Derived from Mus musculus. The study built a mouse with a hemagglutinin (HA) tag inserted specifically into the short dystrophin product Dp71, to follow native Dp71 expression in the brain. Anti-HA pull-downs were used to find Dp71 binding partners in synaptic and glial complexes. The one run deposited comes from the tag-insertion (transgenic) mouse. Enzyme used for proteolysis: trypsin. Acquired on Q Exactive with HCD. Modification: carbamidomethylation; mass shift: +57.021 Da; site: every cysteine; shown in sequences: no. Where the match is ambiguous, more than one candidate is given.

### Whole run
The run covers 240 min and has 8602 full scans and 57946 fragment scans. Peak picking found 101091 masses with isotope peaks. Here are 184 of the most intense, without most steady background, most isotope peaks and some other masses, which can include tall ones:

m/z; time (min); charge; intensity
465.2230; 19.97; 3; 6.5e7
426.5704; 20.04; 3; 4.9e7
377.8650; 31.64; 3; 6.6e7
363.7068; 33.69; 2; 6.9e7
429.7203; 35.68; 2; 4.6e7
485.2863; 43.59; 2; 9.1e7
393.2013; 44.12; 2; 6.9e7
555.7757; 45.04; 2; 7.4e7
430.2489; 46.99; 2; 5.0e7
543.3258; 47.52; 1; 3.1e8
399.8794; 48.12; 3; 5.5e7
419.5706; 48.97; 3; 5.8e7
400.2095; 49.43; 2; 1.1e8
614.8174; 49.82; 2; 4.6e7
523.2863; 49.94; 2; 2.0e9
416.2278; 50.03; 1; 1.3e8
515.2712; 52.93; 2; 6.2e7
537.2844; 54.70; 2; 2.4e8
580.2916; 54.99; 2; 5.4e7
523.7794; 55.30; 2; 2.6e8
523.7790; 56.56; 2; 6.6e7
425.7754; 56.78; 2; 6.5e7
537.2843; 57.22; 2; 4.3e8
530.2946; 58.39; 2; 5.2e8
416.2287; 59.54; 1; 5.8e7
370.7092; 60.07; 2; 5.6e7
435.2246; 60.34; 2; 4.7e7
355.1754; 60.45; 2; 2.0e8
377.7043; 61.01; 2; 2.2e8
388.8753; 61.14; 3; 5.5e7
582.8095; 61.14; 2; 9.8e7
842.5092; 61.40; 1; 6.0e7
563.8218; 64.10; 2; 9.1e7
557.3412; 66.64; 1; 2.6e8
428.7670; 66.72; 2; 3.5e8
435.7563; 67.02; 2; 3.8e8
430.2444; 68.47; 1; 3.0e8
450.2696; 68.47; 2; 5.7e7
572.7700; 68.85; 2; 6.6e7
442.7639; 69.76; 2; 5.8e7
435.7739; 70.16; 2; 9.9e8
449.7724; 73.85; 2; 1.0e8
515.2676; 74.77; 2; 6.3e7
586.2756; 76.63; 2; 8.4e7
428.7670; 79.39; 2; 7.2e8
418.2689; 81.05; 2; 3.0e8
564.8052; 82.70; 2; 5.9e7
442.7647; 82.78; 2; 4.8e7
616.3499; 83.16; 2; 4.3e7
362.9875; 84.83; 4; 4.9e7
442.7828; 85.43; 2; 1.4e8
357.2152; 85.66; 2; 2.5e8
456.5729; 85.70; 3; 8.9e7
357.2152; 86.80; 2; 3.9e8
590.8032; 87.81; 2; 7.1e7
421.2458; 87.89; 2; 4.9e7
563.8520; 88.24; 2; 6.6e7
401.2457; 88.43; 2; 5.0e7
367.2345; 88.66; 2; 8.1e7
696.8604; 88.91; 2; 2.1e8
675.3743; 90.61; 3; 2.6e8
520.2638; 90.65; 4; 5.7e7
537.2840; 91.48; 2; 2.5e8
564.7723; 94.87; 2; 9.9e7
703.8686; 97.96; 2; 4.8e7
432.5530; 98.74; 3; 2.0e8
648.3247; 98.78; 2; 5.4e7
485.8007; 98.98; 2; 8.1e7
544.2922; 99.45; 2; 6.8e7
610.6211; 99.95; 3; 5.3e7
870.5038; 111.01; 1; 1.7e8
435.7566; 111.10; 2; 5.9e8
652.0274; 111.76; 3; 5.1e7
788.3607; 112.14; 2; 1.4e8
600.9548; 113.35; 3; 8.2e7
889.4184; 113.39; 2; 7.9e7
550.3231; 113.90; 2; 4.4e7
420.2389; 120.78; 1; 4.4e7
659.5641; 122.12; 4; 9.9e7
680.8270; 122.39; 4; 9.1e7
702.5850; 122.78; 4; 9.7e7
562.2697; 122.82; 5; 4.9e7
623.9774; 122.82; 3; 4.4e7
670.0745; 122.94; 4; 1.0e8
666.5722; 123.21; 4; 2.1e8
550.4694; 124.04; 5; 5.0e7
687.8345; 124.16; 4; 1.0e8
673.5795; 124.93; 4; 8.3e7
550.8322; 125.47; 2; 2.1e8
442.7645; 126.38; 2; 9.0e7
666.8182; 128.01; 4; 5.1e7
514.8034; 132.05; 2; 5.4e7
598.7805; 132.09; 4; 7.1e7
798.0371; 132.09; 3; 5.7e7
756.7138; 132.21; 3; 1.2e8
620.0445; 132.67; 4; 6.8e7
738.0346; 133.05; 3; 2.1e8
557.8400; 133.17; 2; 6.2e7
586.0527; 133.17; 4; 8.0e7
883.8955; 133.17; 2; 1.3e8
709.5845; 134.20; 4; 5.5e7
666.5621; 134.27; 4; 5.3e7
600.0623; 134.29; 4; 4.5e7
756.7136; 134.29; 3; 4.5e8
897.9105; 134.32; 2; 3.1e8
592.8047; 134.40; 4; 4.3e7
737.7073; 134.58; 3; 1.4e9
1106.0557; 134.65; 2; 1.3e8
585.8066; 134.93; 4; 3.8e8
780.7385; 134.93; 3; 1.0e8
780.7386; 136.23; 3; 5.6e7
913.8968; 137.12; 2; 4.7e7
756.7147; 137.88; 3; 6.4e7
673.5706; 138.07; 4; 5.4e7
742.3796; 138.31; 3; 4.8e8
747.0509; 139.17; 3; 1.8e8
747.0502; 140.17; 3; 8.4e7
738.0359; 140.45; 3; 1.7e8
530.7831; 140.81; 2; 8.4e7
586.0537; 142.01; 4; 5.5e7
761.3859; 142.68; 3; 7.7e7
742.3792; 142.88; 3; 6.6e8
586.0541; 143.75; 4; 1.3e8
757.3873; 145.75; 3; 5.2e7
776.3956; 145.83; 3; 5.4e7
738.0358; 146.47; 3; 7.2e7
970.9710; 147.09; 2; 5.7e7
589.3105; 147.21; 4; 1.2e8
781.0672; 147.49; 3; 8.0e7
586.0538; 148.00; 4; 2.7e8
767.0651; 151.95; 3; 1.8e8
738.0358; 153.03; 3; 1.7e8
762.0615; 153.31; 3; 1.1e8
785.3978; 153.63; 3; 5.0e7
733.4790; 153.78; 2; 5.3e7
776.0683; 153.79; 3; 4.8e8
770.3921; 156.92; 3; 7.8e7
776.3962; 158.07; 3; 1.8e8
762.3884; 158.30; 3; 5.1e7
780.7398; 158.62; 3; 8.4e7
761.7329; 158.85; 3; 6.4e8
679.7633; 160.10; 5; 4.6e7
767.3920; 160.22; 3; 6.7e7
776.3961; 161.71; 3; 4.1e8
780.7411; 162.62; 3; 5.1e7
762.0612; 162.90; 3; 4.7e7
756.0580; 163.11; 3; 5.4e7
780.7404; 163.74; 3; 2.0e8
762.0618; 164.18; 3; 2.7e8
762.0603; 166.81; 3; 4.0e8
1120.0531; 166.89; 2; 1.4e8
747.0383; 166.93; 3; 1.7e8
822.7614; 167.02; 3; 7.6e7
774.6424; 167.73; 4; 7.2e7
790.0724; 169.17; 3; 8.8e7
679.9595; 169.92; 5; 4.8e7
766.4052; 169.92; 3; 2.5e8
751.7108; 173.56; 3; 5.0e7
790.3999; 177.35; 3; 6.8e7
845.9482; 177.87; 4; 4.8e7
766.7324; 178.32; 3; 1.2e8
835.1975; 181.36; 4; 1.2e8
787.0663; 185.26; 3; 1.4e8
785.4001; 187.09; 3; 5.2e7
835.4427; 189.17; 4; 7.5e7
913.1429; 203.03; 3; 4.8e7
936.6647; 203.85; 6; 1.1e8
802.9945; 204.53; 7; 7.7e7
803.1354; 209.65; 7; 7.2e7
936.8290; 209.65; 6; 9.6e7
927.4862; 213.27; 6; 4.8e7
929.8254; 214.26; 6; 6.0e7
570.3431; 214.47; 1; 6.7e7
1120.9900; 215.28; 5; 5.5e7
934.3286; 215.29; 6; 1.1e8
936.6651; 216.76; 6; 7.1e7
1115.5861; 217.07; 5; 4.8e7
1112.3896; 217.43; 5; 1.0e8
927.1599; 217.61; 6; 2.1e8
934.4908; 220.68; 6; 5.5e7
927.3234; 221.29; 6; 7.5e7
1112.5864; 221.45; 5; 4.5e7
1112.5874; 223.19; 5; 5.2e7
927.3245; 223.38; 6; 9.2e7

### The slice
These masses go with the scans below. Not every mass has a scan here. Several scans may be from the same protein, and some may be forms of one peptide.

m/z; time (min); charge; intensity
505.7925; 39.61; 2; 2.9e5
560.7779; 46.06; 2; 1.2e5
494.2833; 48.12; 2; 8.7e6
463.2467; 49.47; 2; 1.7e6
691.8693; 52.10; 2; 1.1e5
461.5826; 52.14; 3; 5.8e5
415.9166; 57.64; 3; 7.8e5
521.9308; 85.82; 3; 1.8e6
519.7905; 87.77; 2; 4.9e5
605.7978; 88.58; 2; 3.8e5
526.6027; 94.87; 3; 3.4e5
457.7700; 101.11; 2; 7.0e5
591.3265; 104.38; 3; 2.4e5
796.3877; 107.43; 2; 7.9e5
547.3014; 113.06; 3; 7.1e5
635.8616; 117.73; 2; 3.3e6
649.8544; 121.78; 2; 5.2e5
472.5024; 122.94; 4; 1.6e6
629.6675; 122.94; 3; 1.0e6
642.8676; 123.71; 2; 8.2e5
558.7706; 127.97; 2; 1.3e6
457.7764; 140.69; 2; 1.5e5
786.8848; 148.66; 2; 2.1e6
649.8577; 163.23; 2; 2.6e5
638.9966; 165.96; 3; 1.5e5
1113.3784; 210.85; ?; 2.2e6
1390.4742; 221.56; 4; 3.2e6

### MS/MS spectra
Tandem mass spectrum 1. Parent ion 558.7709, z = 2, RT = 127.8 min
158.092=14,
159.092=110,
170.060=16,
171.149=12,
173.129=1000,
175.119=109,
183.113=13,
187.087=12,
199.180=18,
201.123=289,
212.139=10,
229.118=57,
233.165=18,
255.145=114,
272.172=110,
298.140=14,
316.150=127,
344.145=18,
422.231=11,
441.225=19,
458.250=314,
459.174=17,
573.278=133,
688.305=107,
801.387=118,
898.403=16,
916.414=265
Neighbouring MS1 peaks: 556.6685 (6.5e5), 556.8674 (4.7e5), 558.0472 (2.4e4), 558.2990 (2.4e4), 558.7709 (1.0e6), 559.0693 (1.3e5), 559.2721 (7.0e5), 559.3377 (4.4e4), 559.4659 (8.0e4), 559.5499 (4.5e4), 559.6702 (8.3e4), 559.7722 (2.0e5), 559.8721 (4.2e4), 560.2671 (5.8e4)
Peptide call: SLDLDDWPR
How sure: firm, 99%
Source protein: Arf-GAP with GTPase, ANK repeat and PH domain-containing protein 2 (Agap2, Q3UHD9)
Fragment assignments: 158.092 -> y1-NH3, 159.092 -> imm W, 173.129 -> a2, 175.119 -> y1, 183.113 -> b2-H2O, 201.123 -> b2, 229.118 -> internal-LD, 255.145 -> y2-NH3, 272.172 -> y2, 298.140 -> b3-H2O, 316.150 -> b3, 344.145 -> internal-DLD, 441.225 -> y3-NH3, 458.250 -> y3, 459.174 -> internal-DLDD, 573.278 -> y4, 688.305 -> y5, 801.387 -> y6, 898.403 -> y7-H2O, 916.414 -> y7

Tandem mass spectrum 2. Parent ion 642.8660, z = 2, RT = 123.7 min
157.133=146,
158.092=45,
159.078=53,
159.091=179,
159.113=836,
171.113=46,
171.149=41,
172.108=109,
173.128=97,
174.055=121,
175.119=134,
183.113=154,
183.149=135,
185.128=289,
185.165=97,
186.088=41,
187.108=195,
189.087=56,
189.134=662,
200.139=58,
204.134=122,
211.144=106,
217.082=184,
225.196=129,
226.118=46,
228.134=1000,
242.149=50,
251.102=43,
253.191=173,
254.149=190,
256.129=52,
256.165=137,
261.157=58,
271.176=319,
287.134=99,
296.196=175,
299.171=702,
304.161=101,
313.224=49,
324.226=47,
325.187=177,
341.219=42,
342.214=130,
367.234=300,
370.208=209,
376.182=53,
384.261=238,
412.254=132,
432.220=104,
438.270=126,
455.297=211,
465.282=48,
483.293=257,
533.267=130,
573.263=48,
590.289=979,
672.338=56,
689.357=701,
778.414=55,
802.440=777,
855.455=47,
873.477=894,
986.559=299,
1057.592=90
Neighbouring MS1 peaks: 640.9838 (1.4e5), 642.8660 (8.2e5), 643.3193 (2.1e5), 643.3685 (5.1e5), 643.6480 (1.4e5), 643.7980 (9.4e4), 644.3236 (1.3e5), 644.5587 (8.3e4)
Peptide call: GGLALALVGTQDR[Methyl]
How sure: tentative, 50%
Alternative assignments: GGLALALVGTQD[Methyl]R [tentative, 40%]
The peaks do not settle the modification site.
Source protein: Arf-GAP with GTPase, ANK repeat and PH domain-containing protein 2 (Agap2, Q3UHD9)
Fragment assignments (best match): 157.133 -> internal-LA-CO, 159.078 -> internal-GT, 171.113 -> internal-GL, 172.108 -> y1-NH3, 185.128 -> internal-LA, 189.134 -> y1, 200.139 -> a3, 228.134 -> b3, 242.149 -> internal-GLA, 256.165 -> internal-ALA, 271.176 -> a4, 287.134 -> y2-NH3, 299.171 -> b4, 304.161 -> y2, 341.219 -> internal-ALVG, 384.261 -> a5, 412.254 -> b5, 432.220 -> y3, 455.297 -> a6, 465.282 -> b6-H2O, 483.293 -> b6, 533.267 -> y4, 573.263 -> y5-NH3, 590.289 -> y5, 689.357 -> y6, 802.440 -> y7, 873.477 -> y8, 986.559 -> y9, 1057.592 -> y10

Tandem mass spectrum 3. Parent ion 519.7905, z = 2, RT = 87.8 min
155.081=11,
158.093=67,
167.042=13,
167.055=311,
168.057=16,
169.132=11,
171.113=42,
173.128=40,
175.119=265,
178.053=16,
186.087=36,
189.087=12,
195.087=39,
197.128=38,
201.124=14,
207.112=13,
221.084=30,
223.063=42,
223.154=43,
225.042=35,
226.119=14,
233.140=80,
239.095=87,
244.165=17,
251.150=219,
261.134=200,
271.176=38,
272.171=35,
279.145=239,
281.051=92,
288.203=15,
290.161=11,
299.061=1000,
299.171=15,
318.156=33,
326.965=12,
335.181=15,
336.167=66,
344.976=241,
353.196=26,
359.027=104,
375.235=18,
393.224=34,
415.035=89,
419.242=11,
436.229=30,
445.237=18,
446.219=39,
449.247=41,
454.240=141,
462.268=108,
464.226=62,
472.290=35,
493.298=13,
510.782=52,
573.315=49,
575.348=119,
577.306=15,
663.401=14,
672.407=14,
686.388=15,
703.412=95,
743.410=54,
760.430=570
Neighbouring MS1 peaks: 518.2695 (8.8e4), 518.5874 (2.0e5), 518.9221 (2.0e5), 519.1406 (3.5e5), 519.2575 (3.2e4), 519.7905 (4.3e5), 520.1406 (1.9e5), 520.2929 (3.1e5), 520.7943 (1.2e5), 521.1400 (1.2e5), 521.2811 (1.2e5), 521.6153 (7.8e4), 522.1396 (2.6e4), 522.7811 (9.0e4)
Peptide call: [Formyl]-LHGQLSSLR
How sure: good, 90%
Source protein: Arf-GAP with GTPase, ANK repeat and PH domain-containing protein 2 (Agap2, Q3UHD9)
Fragment assignments: 158.093 -> y1-NH3, 173.128 -> internal-LS-CO, 175.119 -> y1, 186.087 -> internal-GQ, 195.087 -> internal-HG, 201.124 -> internal-LS, 251.150 -> a2, 261.134 -> b2-H2O, 271.176 -> y2-NH3, 279.145 -> b2, 288.203 -> y2, 299.171 -> internal-GQL, 318.156 -> b3-H2O, 336.167 -> b3, 375.235 -> y3, 436.229 -> a4, 445.237 -> y4-NH3, 446.219 -> b4-H2O, 449.247 -> y8++, 462.268 -> y4, 464.226 -> b4, 510.782 -> precursor-H2O++, 575.348 -> y5, 577.306 -> b5, 686.388 -> y6-NH3, 703.412 -> y6, 743.410 -> y7-NH3, 760.430 -> y7

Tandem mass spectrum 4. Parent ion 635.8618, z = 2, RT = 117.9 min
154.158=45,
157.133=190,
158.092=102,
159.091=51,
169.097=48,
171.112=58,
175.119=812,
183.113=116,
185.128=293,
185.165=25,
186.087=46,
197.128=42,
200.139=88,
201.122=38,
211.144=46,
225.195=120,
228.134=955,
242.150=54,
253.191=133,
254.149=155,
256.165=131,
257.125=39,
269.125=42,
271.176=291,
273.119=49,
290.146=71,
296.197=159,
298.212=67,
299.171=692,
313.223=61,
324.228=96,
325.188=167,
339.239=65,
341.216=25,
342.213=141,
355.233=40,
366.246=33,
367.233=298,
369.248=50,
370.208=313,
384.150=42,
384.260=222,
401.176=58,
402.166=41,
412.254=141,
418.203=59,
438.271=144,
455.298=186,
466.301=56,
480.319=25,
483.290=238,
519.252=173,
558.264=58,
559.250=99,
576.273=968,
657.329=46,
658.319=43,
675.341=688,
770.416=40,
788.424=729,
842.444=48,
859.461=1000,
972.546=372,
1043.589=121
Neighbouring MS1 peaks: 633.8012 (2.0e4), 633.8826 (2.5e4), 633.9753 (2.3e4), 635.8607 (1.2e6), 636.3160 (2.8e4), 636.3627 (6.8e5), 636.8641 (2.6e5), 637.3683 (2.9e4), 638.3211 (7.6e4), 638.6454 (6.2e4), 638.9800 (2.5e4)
Peptide call: GGLALALVGTQDR
How sure: firm, 99%
Source protein: Arf-GAP with GTPase, ANK repeat and PH domain-containing protein 2 (Agap2, Q3UHD9)
Fragment assignments: 157.133 -> internal-LA-CO, 158.092 -> y1-NH3, 171.112 -> internal-GL, 175.119 -> y1, 185.128 -> internal-LA, 200.139 -> a3, 228.134 -> b3, 242.150 -> internal-GLA, 256.165 -> internal-ALA, 271.176 -> a4, 273.119 -> y2-NH3, 290.146 -> y2, 298.212 -> internal-LAL, 299.171 -> b4, 341.216 -> internal-ALVG, 355.233 -> internal-GLAL, 369.248 -> internal-LALA, 384.260 -> a5, 401.176 -> y3-NH3, 412.254 -> b5, 418.203 -> y3, 455.298 -> a6, 483.290 -> b6, 519.252 -> y4, 558.264 -> y5-H2O, 559.250 -> y5-NH3, 576.273 -> y5, 657.329 -> y6-H2O, 658.319 -> y6-NH3, 675.341 -> y6, 770.416 -> y7-H2O, 788.424 -> y7, 859.461 -> y8, 972.546 -> y9, 1043.589 -> y10

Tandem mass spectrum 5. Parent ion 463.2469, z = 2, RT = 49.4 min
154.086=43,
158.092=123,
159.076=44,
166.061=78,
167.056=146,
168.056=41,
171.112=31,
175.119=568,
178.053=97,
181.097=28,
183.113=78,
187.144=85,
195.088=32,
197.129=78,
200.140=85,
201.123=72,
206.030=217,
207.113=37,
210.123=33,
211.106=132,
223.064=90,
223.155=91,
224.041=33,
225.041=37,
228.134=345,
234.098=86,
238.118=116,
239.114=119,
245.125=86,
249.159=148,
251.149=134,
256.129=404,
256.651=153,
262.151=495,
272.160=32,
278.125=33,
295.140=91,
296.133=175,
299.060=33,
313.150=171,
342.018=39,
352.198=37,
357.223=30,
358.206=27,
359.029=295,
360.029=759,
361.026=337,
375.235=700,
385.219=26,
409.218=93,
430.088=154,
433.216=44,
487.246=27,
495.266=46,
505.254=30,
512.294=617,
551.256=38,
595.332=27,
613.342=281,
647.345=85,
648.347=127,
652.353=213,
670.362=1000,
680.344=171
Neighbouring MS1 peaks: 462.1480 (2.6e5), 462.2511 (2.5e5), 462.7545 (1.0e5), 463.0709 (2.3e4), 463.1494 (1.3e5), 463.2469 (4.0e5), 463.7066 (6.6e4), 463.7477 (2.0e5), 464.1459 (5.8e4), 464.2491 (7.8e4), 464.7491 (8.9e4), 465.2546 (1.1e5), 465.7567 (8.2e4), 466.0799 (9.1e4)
Peptide call: [Formyl]-NLGTHLSR
How sure: good, 90%
Source protein: Arf-GAP with GTPase, ANK repeat and PH domain-containing protein 2 (Agap2, Q3UHD9) (or a close relative)
Fragment assignments: 158.092 -> y1-NH3, 159.076 -> internal-GT, 171.112 -> internal-LG, 175.119 -> y1, 183.113 -> internal-LS-H2O, 201.123 -> internal-LS, 223.155 -> internal-HL-CO, 228.134 -> a2, 238.118 -> b2-H2O, 239.114 -> internal-TH, 245.125 -> y2-NH3, 251.149 -> internal-HL, 256.129 -> b2, 256.651 -> y4++, 262.151 -> y2, 272.160 -> internal-LGT, 278.125 -> internal-GTH-H2O, 295.140 -> b3-H2O, 296.133 -> internal-GTH, 313.150 -> b3, 352.198 -> internal-THL, 357.223 -> y3-H2O, 358.206 -> y3-NH3, 375.235 -> y3, 409.218 -> internal-LGTH, 495.266 -> y4-NH3, 512.294 -> y4, 551.256 -> b5, 595.332 -> y5-H2O, 613.342 -> y5, 652.353 -> y6-H2O, 670.362 -> y6

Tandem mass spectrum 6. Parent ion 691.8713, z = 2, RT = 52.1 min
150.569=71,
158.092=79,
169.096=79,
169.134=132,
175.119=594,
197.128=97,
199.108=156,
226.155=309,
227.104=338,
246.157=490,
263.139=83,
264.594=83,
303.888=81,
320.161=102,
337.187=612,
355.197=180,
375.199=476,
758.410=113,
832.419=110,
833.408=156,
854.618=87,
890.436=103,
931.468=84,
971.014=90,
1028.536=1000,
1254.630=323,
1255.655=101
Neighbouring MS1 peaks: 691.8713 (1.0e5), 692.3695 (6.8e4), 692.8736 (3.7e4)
Peptide call: KPEPVQTLDEAR
How sure: firm, 99%
Source protein: WD repeat domain-containing protein 83 (Wdr83, Q9DAJ4)
Fragment assignments: 158.092 -> y1-NH3, 169.134 -> internal-PV-CO, 175.119 -> y1, 197.128 -> internal-PV, 199.108 -> internal-PE-CO, 226.155 -> b2, 227.104 -> internal-PE, 246.157 -> y2, 337.187 -> b3-H2O, 355.197 -> b3, 375.199 -> y3, 832.419 -> y7, 1028.536 -> y9, 1254.630 -> y11

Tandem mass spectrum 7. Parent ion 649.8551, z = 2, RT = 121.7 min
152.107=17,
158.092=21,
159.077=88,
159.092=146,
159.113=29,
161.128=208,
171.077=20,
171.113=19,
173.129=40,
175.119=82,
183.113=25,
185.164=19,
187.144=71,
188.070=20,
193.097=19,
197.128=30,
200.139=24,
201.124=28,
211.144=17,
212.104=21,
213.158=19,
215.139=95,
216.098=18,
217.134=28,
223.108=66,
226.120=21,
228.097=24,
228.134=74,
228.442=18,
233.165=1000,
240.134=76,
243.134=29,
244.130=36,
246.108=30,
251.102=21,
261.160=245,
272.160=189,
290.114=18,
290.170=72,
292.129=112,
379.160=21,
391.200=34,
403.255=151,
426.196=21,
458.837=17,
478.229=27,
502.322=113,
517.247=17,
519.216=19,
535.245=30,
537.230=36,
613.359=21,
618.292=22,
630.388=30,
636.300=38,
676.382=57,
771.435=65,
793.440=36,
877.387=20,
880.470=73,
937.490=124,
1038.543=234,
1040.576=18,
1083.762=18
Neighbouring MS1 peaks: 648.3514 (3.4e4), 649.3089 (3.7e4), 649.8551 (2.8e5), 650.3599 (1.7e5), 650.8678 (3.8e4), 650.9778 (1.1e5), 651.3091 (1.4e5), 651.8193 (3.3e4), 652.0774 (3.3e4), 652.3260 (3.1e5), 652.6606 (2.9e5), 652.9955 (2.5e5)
Peptide call: FLTGSYQVLEK[Methyl]
How sure: tentative, 55%
Alternative assignments: FLTGSYQVLE[Methyl]K [speculative, 35%]
The peaks do not settle the modification site.
Source protein: Arf-GAP with GTPase, ANK repeat and PH domain-containing protein 2 (Agap2, Q3UHD9)
Fragment assignments (best match): 159.077 -> internal-TG, 161.128 -> y1, 185.164 -> internal-VL-CO, 187.144 -> internal-LT-CO, 197.128 -> internal-LT-H2O, 200.139 -> internal-QV-CO, 213.158 -> internal-VL, 215.139 -> internal-LT, 223.108 -> internal-SY-CO, 228.097 -> internal-TGS-H2O, 228.134 -> internal-QV, 233.165 -> a2, 243.134 -> internal-LE, 246.108 -> internal-TGS, 251.102 -> internal-SY, 261.160 -> b2, 272.160 -> y2-H2O, 290.170 -> y2, 292.129 -> internal-YQ, 379.160 -> internal-SYQ, 403.255 -> y3, 478.229 -> internal-SYQV, 502.322 -> y4, 613.359 -> y5-NH3, 630.388 -> y5, 793.440 -> y6, 880.470 -> y7, 937.490 -> y8, 1038.543 -> y9

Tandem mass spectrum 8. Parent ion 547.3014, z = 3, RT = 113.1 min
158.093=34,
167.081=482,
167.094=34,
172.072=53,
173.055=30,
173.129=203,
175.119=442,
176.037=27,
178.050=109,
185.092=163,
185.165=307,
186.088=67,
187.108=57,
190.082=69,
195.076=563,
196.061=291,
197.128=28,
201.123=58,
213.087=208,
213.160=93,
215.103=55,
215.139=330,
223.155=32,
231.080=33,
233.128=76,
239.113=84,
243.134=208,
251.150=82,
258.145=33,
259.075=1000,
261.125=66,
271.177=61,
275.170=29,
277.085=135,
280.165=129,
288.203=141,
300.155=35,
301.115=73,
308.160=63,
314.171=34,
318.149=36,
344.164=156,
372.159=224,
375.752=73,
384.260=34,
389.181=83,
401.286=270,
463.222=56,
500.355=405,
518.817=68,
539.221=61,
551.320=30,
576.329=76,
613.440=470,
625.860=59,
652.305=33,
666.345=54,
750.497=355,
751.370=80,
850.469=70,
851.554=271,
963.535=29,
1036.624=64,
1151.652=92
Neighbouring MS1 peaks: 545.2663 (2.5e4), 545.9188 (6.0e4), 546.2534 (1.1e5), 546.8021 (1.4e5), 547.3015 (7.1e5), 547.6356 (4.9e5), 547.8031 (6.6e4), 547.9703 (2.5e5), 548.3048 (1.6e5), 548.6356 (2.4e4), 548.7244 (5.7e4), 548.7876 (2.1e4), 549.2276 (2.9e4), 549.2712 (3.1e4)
Peptide call: EM[Oxidation]LVDGQTHLVLIR
How sure: firm, 99%
Source protein: Arf-GAP with GTPase, ANK repeat and PH domain-containing protein 2 (Agap2, Q3UHD9)
Fragment assignments: 158.093 -> y1-NH3, 173.055 -> internal-DG, 175.119 -> y1, 185.165 -> internal-LV-CO, 186.088 -> internal-GQ, 187.108 -> internal-VD-CO, 213.087 -> b2-CH4SO, 213.160 -> internal-LV, 215.103 -> internal-VD, 223.155 -> internal-HL-CO, 239.113 -> internal-TH, 251.150 -> internal-HL, 259.075 -> b2-H2O, 261.125 -> internal-M[Oxidation]L, 271.177 -> y2-NH3, 277.085 -> b2, 288.203 -> y2, 301.115 -> internal-DGQ, 372.159 -> b3-H2O, 375.752 -> y6++, 384.260 -> y3-NH3, 401.286 -> y3, 500.355 -> y4, 518.817 -> y9++, 576.329 -> y10++, 613.440 -> y5, 625.860 -> y11++, 750.497 -> y6, 851.554 -> y7, 1036.624 -> y9, 1151.652 -> y10

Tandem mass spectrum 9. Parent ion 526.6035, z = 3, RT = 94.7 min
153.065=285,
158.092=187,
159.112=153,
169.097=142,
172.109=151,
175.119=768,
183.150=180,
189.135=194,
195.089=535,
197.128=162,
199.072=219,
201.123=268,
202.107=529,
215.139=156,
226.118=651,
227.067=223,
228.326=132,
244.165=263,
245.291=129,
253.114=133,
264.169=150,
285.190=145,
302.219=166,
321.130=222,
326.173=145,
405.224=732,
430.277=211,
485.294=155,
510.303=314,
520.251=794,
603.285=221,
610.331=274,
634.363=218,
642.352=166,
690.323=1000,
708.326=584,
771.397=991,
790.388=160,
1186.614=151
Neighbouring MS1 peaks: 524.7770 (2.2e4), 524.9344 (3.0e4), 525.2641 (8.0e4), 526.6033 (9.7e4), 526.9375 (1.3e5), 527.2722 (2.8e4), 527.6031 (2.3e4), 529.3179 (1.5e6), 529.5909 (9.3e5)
Peptide call: HGPLDTSVEDPQLR[Methyl]
How sure: good, 85%
Source protein: Arf-GAP with GTPase, ANK repeat and PH domain-containing protein 2 (Agap2, Q3UHD9)
Fragment assignments: 172.109 -> y1-NH3, 189.135 -> y1, 195.089 -> b2, 226.118 -> internal-PQ, 264.169 -> y4++, 285.190 -> y2-NH3, 302.219 -> y2, 326.173 -> internal-PLD, 405.224 -> b4, 430.277 -> y3, 510.303 -> y4-NH3, 520.251 -> b5, 603.285 -> b6-H2O, 642.352 -> y5, 690.323 -> b7-H2O, 708.326 -> b7, 771.397 -> y6

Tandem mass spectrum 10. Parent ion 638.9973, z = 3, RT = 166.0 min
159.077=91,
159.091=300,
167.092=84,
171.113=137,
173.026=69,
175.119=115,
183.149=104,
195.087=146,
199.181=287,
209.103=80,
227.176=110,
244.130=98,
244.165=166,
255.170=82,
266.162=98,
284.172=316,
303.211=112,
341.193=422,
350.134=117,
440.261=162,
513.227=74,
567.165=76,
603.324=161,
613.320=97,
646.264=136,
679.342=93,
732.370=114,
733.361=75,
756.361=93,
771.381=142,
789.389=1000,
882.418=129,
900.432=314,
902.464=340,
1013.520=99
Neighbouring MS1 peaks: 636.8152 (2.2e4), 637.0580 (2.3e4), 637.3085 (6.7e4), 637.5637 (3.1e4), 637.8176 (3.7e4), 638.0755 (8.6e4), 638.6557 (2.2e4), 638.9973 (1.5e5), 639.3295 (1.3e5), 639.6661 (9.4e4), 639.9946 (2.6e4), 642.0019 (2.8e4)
Peptide call: [Formyl]-LLDKDTGELLGEYVGHK
How sure: good, 90%
Source protein: WD repeat domain-containing protein 83 (Wdr83, Q9DAJ4)
Fragment assignments: 159.077 -> internal-TG, 167.092 -> internal-GH-CO, 171.113 -> internal-LG, 195.087 -> internal-GH, 227.176 -> a2, 244.130 -> internal-DK, 255.170 -> b2, 266.162 -> y2-H2O, 284.172 -> y2, 341.193 -> y3, 350.134 -> internal-GEY, 440.261 -> y4, 603.324 -> y5, 613.320 -> b5, 732.370 -> y6, 771.381 -> b7, 789.389 -> y7, 882.418 -> b8-H2O, 900.432 -> b8, 902.464 -> y8, 1013.520 -> b9

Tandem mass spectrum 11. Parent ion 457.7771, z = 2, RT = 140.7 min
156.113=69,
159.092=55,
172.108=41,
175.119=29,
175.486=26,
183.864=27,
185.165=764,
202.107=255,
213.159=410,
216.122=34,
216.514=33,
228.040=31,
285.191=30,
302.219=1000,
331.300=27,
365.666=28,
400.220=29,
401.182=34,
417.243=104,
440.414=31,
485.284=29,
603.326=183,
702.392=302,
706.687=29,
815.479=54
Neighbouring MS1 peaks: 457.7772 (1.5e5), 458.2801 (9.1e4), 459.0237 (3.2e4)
Peptide call: VLVWDLR[Methyl]
How sure: good, 85%
Source protein: Mitotic checkpoint protein BUB3 (Bub3, Q9WVA3)
Fragment assignments: 159.092 -> imm W, 172.108 -> y1-NH3, 185.165 -> a2, 213.159 -> b2, 285.191 -> y2-NH3, 302.219 -> y2, 400.220 -> y3-NH3, 401.182 -> internal-VWD, 417.243 -> y3, 603.326 -> y4, 702.392 -> y5, 815.479 -> y6

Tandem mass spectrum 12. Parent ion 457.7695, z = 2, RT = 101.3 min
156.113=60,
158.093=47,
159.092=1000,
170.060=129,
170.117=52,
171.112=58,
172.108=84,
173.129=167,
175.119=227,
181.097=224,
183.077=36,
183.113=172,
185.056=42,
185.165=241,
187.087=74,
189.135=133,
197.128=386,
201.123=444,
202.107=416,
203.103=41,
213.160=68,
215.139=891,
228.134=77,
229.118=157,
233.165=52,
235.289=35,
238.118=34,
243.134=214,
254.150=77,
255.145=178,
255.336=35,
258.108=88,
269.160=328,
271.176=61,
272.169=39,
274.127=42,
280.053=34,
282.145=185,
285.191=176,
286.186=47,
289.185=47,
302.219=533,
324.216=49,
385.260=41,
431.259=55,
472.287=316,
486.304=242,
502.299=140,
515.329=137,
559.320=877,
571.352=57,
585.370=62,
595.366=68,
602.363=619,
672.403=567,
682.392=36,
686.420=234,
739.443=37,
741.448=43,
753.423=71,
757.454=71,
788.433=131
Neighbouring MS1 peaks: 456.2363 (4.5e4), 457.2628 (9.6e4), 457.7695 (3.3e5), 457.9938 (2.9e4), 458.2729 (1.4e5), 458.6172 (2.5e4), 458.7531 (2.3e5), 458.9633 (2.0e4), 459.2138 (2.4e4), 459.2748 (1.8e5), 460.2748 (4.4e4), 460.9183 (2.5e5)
Peptide call: ELLGAELR[Methyl]
How sure: good, 85%
Source protein: Arf-GAP with GTPase, ANK repeat and PH domain-containing protein 2 (Agap2, Q3UHD9)
Fragment assignments: 172.108 -> y1-NH3, 189.135 -> y1, 215.139 -> a2, 243.134 -> b2, 258.108 -> internal-GAE, 285.191 -> y2-NH3, 302.219 -> y2, 431.259 -> y3, 502.299 -> y4, 559.320 -> y5, 672.403 -> y6

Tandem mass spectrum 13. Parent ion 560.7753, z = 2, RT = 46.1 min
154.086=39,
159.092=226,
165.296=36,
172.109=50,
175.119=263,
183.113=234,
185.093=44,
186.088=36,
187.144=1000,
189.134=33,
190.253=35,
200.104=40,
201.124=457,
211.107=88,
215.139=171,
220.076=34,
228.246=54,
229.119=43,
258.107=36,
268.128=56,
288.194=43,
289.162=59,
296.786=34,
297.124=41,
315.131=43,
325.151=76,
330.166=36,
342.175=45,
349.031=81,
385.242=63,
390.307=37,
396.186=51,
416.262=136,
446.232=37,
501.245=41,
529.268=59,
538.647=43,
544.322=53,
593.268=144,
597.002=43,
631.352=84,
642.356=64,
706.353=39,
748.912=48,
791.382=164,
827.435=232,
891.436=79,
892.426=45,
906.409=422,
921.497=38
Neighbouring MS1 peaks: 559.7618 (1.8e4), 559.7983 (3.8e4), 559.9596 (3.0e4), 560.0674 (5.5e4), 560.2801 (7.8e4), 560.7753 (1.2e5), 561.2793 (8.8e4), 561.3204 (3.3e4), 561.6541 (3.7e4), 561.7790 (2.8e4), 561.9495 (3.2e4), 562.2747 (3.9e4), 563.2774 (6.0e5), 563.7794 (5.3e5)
Peptide call: TLDCSQGAVR[Methyl]
How sure: fair, 80%
Source protein: WD repeat domain-containing protein 83 (Wdr83, Q9DAJ4), if the peptide is right
Fragment assignments: 172.109 -> y1-NH3, 186.088 -> internal-QG, 187.144 -> a2, 189.134 -> y1, 201.124 -> internal-LD-CO, 215.139 -> b2, 229.119 -> internal-LD, 330.166 -> b3, 416.262 -> y4, 501.245 -> y9-H2O++, 544.322 -> y5, 631.352 -> y6, 791.382 -> y7, 906.409 -> y8

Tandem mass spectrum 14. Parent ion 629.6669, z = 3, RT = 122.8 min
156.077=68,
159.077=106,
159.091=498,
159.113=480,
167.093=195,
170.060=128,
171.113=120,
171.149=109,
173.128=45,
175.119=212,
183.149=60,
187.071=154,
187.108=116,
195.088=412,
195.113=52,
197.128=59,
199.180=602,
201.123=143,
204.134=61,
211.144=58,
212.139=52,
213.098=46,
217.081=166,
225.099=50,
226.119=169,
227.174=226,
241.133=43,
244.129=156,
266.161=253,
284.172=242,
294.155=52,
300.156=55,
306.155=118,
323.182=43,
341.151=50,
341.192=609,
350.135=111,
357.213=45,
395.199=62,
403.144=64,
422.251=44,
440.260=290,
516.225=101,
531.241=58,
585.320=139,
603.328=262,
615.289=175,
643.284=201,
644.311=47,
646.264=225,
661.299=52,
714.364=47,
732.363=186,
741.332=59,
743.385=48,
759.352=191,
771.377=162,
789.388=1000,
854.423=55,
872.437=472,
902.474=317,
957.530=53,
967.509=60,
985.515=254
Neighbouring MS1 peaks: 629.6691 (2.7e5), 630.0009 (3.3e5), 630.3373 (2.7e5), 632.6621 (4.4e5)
Relative to scan 10, the neutral mass is about 27.99 Da lighter. Recurring here: that scan's y2, y3, y4, y5, y6, y7 and y8. Shifted by that mass: scan 10's b2 to 227.174, b5 to 585.320, b7 to 743.385, b8 to 872.437, b9 to 985.515.
Peptide call: LLDKDTGELLGEYVGHK
How sure: firm, 99%
Source protein: WD repeat domain-containing protein 83 (Wdr83, Q9DAJ4)
Fragment assignments: 159.077 -> internal-TG, 167.093 -> internal-GH-CO, 171.113 -> internal-LG, 187.071 -> internal-GE, 195.088 -> internal-GH, 199.180 -> a2, 217.081 -> internal-DT, 227.174 -> b2, 244.129 -> internal-DK, 266.161 -> y2-H2O, 284.172 -> y2, 294.155 -> internal-VGH, 300.156 -> internal-GEL, 323.182 -> y3-H2O, 341.192 -> y3, 350.135 -> internal-GEY, 357.213 -> internal-LDK, 395.199 -> y7++, 403.144 -> internal-DTGE, 422.251 -> y4-H2O, 440.260 -> y4, 585.320 -> b5, 603.328 -> y5, 714.364 -> y6-H2O, 732.363 -> y6, 743.385 -> b7, 771.377 -> y7-H2O, 789.388 -> y7, 854.423 -> b8-H2O, 872.437 -> b8, 902.474 -> y8, 967.509 -> b9-H2O, 985.515 -> b9

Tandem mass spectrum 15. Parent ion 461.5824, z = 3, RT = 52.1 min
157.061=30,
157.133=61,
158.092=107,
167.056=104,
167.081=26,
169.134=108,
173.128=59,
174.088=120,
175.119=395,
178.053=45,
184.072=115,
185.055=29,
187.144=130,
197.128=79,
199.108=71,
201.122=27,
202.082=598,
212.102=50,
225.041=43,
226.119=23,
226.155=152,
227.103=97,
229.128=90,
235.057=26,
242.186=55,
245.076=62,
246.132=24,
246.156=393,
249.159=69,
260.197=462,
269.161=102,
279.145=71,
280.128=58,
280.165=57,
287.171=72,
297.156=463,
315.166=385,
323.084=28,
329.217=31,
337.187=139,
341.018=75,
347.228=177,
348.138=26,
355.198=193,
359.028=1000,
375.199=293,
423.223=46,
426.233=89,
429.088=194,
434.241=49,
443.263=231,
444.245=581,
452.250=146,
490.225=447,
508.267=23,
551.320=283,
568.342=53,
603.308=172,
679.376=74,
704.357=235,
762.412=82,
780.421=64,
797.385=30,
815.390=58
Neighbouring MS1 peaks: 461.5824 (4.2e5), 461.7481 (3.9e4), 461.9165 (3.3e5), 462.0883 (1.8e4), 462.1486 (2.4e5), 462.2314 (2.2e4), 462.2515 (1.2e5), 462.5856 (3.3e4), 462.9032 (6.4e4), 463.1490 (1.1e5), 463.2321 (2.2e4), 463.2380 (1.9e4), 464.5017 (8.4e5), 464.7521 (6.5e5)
The same neutral mass as scan 6, in a different charge state and at about the same time. Shared peaks include scan 6's b2, b3, y1, y2 and y3.
Peptide call: KPEPVQTLDEAR
How sure: firm, 99%
Source protein: WD repeat domain-containing protein 83 (Wdr83, Q9DAJ4)
Fragment assignments: 158.092 -> y1-NH3, 175.119 -> y1, 226.155 -> b2, 229.128 -> y2-NH3, 246.156 -> y2, 337.187 -> b3-H2O, 355.198 -> b3, 375.199 -> y3, 423.223 -> internal-PEPV, 426.233 -> internal-PVQT, 434.241 -> b4-H2O, 452.250 -> b4, 490.225 -> y4, 551.320 -> b5, 603.308 -> y5, 679.376 -> b6, 704.357 -> y6, 762.412 -> b7-H2O, 780.421 -> b7, 815.390 -> y7-NH3

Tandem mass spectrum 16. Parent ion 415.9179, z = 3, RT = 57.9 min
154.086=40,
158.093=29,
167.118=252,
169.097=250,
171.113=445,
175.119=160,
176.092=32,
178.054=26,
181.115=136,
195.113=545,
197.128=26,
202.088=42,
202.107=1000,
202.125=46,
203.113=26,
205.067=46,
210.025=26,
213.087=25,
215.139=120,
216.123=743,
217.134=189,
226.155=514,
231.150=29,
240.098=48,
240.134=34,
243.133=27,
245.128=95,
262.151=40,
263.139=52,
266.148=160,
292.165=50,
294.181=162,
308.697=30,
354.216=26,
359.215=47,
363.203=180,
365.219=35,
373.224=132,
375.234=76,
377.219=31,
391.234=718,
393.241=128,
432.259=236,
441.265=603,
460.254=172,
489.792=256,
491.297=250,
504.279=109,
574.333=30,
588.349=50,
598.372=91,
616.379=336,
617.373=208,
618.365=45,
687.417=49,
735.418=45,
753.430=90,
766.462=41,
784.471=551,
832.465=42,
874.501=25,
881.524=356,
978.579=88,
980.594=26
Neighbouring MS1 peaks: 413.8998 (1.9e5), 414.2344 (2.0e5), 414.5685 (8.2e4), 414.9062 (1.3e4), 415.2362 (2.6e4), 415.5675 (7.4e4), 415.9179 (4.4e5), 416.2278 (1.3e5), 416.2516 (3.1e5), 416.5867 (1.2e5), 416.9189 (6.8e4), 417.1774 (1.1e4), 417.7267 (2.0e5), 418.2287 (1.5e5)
Peptide call: VAPPPPAPKPFK
How sure: firm, 99%
Source protein: Arf-GAP with GTPase, ANK repeat and PH domain-containing protein 2 (Agap2, Q3UHD9)
Fragment assignments: 171.113 -> b2, 266.148 -> internal-APP, 292.165 -> internal-PPP, 294.181 -> y2, 308.697 -> y5++, 359.215 -> y10+++, 363.203 -> internal-APPP, 365.219 -> b4, 373.224 -> y3-H2O, 391.234 -> y3, 441.265 -> y8++, 460.254 -> internal-PPPPA, 489.792 -> y9++, 491.297 -> internal-PPAPK, 588.349 -> internal-PPPAPK, 616.379 -> y5, 687.417 -> y6, 784.471 -> y7, 881.524 -> y8, 978.579 -> y9

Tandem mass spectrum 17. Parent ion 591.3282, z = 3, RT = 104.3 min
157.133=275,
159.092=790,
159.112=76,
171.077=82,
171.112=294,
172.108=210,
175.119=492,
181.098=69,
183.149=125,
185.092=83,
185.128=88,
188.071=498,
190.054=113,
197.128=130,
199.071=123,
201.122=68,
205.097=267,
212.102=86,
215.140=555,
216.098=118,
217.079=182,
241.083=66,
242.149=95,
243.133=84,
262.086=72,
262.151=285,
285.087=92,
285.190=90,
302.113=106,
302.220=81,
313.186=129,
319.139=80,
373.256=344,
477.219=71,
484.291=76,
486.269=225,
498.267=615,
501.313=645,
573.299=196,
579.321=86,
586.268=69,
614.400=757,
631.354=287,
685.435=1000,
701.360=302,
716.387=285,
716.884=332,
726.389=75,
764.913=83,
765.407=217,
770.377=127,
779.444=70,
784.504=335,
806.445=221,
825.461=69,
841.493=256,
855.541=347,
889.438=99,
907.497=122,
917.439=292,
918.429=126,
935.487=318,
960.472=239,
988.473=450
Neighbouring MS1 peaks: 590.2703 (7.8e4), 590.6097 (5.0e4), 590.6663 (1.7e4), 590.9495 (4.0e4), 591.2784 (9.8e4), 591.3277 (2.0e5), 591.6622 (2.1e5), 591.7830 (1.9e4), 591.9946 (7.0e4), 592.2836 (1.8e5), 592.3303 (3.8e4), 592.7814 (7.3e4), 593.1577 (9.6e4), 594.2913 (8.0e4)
Peptide call: LRTDSQSEAVAIQAIR[Methyl]
How sure: tentative, 60%
Source protein: Arf-GAP with GTPase, ANK repeat and PH domain-containing protein 2 (Agap2, Q3UHD9), if the peptide is right
Fragment assignments: 172.108 -> y1-NH3, 242.149 -> internal-AVA, 285.190 -> y2-NH3, 302.220 -> y2, 313.186 -> internal-AIQ, 373.256 -> y3, 484.291 -> y4-NH3, 486.269 -> b4, 501.313 -> y4, 573.299 -> b5, 614.400 -> y5, 685.435 -> y6, 701.360 -> b6, 770.377 -> b7-H2O, 784.504 -> y7, 855.541 -> y8, 889.438 -> a8, 917.439 -> b8, 960.472 -> a9, 988.473 -> b9

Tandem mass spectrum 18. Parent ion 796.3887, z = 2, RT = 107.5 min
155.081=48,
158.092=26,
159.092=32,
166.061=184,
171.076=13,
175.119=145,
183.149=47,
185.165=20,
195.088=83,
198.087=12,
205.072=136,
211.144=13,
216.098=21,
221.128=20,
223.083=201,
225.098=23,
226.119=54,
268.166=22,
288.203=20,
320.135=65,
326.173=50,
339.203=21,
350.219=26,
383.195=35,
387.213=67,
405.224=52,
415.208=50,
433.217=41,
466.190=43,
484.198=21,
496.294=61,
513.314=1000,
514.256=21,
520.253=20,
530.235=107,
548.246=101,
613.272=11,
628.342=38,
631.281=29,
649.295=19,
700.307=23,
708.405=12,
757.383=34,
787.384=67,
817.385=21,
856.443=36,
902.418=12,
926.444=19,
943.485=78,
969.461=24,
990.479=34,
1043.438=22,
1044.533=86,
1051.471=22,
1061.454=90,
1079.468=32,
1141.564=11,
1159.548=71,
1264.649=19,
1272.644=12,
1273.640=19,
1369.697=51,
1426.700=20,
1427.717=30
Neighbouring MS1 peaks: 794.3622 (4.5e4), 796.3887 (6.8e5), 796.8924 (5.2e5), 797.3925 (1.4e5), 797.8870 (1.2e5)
Peptide call: [Formyl]-HGPLDTSVEDPQLR
How sure: good, 90%
Source protein: Arf-GAP with GTPase, ANK repeat and PH domain-containing protein 2 (Agap2, Q3UHD9)
Fragment assignments: 155.081 -> internal-GP, 158.092 -> y1-NH3, 166.061 -> b1, 175.119 -> y1, 183.149 -> internal-PL-CO, 195.088 -> a2, 205.072 -> b2-H2O, 211.144 -> internal-PL, 223.083 -> b2, 226.119 -> internal-PQ, 268.166 -> internal-GPL, 288.203 -> y2, 320.135 -> b3, 326.173 -> internal-PLD, 339.203 -> internal-PQL, 383.195 -> internal-GPLD, 405.224 -> a4, 415.208 -> b4-H2O, 433.217 -> b4, 513.314 -> y4, 514.256 -> y9-NH3++, 520.253 -> a5, 530.235 -> b5-H2O, 548.246 -> b5, 628.342 -> y5, 631.281 -> b6-H2O, 649.295 -> b6, 757.383 -> y6, 787.384 -> precursor-H2O++, 817.385 -> b8-H2O, 943.485 -> y8, 1044.533 -> y9, 1051.471 -> a10, 1061.454 -> b10-H2O, 1079.468 -> b10, 1159.548 -> y10, 1272.644 -> y11, 1369.697 -> y12

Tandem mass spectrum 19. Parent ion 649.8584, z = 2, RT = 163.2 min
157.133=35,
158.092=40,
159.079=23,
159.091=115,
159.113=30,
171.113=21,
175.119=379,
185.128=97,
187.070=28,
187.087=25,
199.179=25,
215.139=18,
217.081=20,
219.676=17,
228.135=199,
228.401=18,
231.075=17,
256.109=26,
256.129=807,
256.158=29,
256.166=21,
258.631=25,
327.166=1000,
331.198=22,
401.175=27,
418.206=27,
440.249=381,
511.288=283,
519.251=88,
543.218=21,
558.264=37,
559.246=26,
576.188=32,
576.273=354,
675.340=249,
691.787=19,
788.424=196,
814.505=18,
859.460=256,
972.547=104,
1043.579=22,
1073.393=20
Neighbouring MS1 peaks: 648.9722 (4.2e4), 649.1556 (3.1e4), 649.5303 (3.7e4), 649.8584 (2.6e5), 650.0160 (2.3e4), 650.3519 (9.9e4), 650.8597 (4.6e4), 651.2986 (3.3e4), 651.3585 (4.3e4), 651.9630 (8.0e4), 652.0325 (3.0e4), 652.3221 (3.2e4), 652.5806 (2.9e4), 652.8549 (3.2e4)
Against scan 4, the neutral mass is about 27.99 Da heavier. Shared peaks include that scan's y3, y4, y5, y6, y7, y8, y9 and y10. Moved by the same mass: that scan's b3 to 256.129, b4 to 327.166, b5 to 440.249, b6 to 511.288.
Peptide call: [Formyl]-GGLALALVGTQDR
How sure: good, 90%
Source protein: Arf-GAP with GTPase, ANK repeat and PH domain-containing protein 2 (Agap2, Q3UHD9)
Fragment assignments: 157.133 -> internal-LA-CO, 158.092 -> y1-NH3, 171.113 -> internal-GL, 175.119 -> y1, 185.128 -> internal-LA, 228.135 -> a3, 256.129 -> b3, 256.166 -> internal-ALA, 327.166 -> b4, 401.175 -> y3-NH3, 418.206 -> y3, 440.249 -> b5, 511.288 -> b6, 519.251 -> y4, 558.264 -> y5-H2O, 559.246 -> y5-NH3, 576.273 -> y5, 675.340 -> y6, 788.424 -> y7, 859.460 -> y8, 972.547 -> y9, 1043.579 -> y10

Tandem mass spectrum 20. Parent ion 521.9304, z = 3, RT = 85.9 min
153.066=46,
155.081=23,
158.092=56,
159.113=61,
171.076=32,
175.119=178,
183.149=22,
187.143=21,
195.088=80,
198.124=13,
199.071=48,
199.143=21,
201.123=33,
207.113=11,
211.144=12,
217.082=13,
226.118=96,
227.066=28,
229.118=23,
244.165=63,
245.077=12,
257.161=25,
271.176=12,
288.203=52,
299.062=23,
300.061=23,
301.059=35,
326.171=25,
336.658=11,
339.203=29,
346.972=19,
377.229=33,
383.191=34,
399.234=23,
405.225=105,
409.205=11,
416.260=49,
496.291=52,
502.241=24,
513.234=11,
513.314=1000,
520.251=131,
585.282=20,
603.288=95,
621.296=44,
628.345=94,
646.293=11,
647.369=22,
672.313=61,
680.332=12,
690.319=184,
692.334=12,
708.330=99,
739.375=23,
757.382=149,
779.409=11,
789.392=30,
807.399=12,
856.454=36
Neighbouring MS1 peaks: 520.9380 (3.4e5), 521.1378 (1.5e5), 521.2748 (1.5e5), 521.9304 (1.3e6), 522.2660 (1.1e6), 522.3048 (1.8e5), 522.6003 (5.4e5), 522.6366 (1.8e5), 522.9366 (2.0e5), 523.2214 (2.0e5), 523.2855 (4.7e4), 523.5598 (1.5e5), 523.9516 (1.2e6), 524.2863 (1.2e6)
Against scan 9, this peptide measures about 14.02 Da lighter. Shared peaks include scan 9's b2, b4, b5 and b7. Shifted by that mass, divided by the ion's charge: scan 9's y1 to 175.119, y2 to 288.203, y3 to 416.260, y4++ to 257.161, y5 to 628.345.
Peptide call: HGPLDTSVEDPQLR
How sure: firm, 99%
Source protein: Arf-GAP with GTPase, ANK repeat and PH domain-containing protein 2 (Agap2, Q3UHD9)
Fragment assignments: 155.081 -> internal-GP, 158.092 -> y1-NH3, 175.119 -> y1, 183.149 -> internal-PL-CO, 195.088 -> b2, 198.124 -> internal-PQ-CO, 199.071 -> internal-DT-H2O, 201.123 -> internal-LD-CO, 211.144 -> internal-PL, 217.082 -> internal-DT, 226.118 -> internal-PQ, 227.066 -> internal-ED-H2O, 229.118 -> internal-LD, 245.077 -> internal-ED, 257.161 -> y4++, 271.176 -> y2-NH3, 288.203 -> y2, 326.171 -> internal-PLD, 339.203 -> internal-PQL, 377.229 -> a4, 383.191 -> internal-GPLD, 399.234 -> y3-NH3, 405.225 -> b4, 416.260 -> y3, 496.291 -> y4-NH3, 502.241 -> b5-H2O, 513.314 -> y4, 520.251 -> b5, 603.288 -> b6-H2O, 621.296 -> b6, 628.345 -> y5, 680.332 -> a7, 690.319 -> b7-H2O, 708.330 -> b7, 739.375 -> y6-H2O, 757.382 -> y6, 779.409 -> a8, 789.392 -> b8-H2O, 807.399 -> b8, 856.454 -> y7

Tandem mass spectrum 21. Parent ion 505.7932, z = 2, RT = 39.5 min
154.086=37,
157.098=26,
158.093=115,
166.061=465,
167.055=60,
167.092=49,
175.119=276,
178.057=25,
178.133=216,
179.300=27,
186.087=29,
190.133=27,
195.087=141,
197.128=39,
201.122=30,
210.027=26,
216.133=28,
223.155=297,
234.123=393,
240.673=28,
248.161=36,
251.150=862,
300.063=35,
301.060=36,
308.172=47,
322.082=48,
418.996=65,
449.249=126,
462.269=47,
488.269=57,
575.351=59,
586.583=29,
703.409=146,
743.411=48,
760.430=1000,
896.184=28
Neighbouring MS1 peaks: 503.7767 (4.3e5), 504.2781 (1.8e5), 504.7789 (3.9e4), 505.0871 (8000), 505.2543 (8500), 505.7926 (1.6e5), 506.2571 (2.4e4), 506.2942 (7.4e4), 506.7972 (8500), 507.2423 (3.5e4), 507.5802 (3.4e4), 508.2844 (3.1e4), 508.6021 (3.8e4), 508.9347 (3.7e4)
Compared with scan 3, this peptide measures about 27.99 Da lighter. Shared peaks include scan 3's y1, y4, y5, y6, y7 and y8++. Moved by the same mass: scan 3's b2 to 251.150, b3 to 308.172.
Peptide call: LHGQLSSLR
How sure: firm, 99%
Source protein: Arf-GAP with GTPase, ANK repeat and PH domain-containing protein 2 (Agap2, Q3UHD9)
Fragment assignments: 158.093 -> y1-NH3, 167.092 -> internal-HG-CO, 175.119 -> y1, 186.087 -> internal-GQ, 195.087 -> internal-HG, 201.122 -> internal-LS, 223.155 -> a2, 251.150 -> b2, 308.172 -> b3, 449.249 -> y8++, 462.269 -> y4, 575.351 -> y5, 703.409 -> y6, 743.411 -> y7-NH3, 760.430 -> y7

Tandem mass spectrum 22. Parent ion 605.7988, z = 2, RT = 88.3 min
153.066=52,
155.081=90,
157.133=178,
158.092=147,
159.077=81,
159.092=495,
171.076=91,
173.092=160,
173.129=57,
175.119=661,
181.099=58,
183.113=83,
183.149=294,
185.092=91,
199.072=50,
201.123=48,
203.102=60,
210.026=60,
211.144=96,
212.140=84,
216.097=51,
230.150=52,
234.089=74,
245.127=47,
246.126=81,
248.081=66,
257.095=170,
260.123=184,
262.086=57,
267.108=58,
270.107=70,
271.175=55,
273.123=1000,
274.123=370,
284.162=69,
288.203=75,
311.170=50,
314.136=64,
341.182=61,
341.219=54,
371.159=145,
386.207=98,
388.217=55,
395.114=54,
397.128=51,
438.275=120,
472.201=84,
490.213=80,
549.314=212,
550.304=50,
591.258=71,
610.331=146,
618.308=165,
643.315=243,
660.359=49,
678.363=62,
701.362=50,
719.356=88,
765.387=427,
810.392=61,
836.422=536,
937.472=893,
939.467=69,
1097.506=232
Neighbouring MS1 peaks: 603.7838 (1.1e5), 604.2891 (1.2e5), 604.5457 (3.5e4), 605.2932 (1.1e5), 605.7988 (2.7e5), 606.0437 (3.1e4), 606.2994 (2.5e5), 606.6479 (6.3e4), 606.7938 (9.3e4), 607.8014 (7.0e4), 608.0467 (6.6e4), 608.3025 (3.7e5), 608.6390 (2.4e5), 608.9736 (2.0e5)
Peptide call: ICTASENFLR
How sure: firm, 99%
Source protein: Neuronal membrane glycoprotein M6-a (Gpm6a, P35802)
Fragment assignments: 158.092 -> y1-NH3, 175.119 -> y1, 246.126 -> a2, 260.123 -> internal-TAS, 271.175 -> y2-NH3, 274.123 -> b2, 288.203 -> y2, 549.314 -> y4, 660.359 -> y5-H2O, 678.363 -> y5, 765.387 -> y6, 836.422 -> y7, 937.472 -> y8, 1097.506 -> y9

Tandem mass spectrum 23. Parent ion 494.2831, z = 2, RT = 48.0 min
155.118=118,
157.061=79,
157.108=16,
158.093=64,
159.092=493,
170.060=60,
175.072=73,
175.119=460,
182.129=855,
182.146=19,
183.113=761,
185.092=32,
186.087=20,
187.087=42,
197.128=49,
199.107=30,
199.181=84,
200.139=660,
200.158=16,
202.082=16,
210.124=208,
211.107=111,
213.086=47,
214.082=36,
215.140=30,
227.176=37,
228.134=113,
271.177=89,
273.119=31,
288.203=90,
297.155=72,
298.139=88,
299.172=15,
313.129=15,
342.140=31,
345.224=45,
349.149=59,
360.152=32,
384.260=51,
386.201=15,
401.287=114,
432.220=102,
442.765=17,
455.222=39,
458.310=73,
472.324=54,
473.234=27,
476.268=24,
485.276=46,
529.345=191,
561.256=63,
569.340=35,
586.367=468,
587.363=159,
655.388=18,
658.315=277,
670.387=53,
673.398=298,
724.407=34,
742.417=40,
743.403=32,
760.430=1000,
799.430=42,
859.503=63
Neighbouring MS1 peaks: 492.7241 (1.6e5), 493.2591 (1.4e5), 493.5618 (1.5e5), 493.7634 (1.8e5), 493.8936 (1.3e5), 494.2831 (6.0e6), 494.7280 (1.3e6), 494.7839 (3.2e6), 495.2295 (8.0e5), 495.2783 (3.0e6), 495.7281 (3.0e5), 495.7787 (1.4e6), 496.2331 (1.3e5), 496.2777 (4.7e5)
Peptide call: QVSSGGALLR
How sure: fair, 75%
Fragment assignments: 157.061 -> internal-SS-H2O, 157.108 -> y1-H2O, 158.093 -> y1-NH3, 175.072 -> internal-SS, 175.119 -> y1, 186.087 -> internal-GGA, 199.181 -> internal-LL-CO, 200.139 -> a2, 202.082 -> internal-SGG, 210.124 -> b2-H2O, 211.107 -> b2-NH3, 227.176 -> internal-LL, 228.134 -> b2, 271.177 -> y2-NH3, 273.119 -> internal-SGGA, 288.203 -> y2, 297.155 -> b3-H2O, 298.139 -> b3-NH3, 299.172 -> internal-GGAL, 384.260 -> y3-NH3, 401.287 -> y3, 472.324 -> y4, 485.276 -> precursor-H2O++, 529.345 -> y5, 569.340 -> y6-NH3, 586.367 -> y6, 655.388 -> y7-H2O, 673.398 -> y7, 742.417 -> y8-H2O, 743.403 -> y8-NH3, 760.430 -> y8, 859.503 -> y9

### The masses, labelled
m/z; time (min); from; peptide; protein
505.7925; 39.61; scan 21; LHGQLSSLR; Agap2
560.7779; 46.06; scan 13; TLDCSQGAVR[Methyl] (uncertain); Wdr83, if the peptide is right
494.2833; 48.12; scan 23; QVSSGGALLR (uncertain); -
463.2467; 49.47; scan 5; [Formyl]-NLGTHLSR; Agap2 (or a close relative)
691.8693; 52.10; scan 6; KPEPVQTLDEAR; Wdr83
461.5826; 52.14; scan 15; KPEPVQTLDEAR; Wdr83
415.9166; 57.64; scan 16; VAPPPPAPKPFK; Agap2
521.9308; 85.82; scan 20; HGPLDTSVEDPQLR; Agap2
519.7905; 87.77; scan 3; [Formyl]-LHGQLSSLR; Agap2
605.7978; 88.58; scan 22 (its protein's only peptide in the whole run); ICTASENFLR; Gpm6a (rests on one peptide)
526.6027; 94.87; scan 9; HGPLDTSVEDPQLR[Methyl]; Agap2
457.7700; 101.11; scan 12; ELLGAELR[Methyl]; Agap2
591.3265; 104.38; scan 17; LRTDSQSEAVAIQAIR[Methyl] (uncertain); Agap2, if the peptide is right
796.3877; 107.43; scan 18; [Formyl]-HGPLDTSVEDPQLR; Agap2
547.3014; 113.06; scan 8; EM[Oxidation]LVDGQTHLVLIR; Agap2
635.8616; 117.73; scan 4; GGLALALVGTQDR; Agap2
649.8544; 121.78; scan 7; FLTGSYQVLEK[Methyl] (site uncertain); Agap2
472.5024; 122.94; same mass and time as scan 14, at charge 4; LLDKDTGELLGEYVGHK; Wdr83
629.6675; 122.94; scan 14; LLDKDTGELLGEYVGHK; Wdr83
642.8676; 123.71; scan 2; GGLALALVGTQDR[Methyl] (site uncertain); Agap2
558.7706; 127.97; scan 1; SLDLDDWPR; Agap2
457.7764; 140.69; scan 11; VLVWDLR[Methyl]; Bub3
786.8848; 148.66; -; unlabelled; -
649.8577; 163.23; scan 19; [Formyl]-GGLALALVGTQDR; Agap2
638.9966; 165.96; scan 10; [Formyl]-LLDKDTGELLGEYVGHK; Wdr83
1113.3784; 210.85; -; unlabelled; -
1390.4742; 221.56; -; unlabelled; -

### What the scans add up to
- Scans 1, 2, 3, 4, 5, 7, 8, 9, 12, 16, 18, 19, 20 and 21: 9 peptides of Arf-GAP with GTPase, ANK repeat and PH domain-containing protein 2 (Agap2, Q3UHD9). These scans cover residues 180-191, 373-380, 420-430, 439-452, 487-495, 500-512, 969-976, 979-987 and 1073-1086 of its 1186 residues. 1 of the peptides could also come from a close relative. Scan 17 may belong here too.
- Scans 6, 10, 14 and 15: 2 peptides of WD repeat domain-containing protein 83 (Wdr83, Q9DAJ4). These scans cover residues 142-153 and 217-233 of its 315 residues. Scan 13 may belong here too.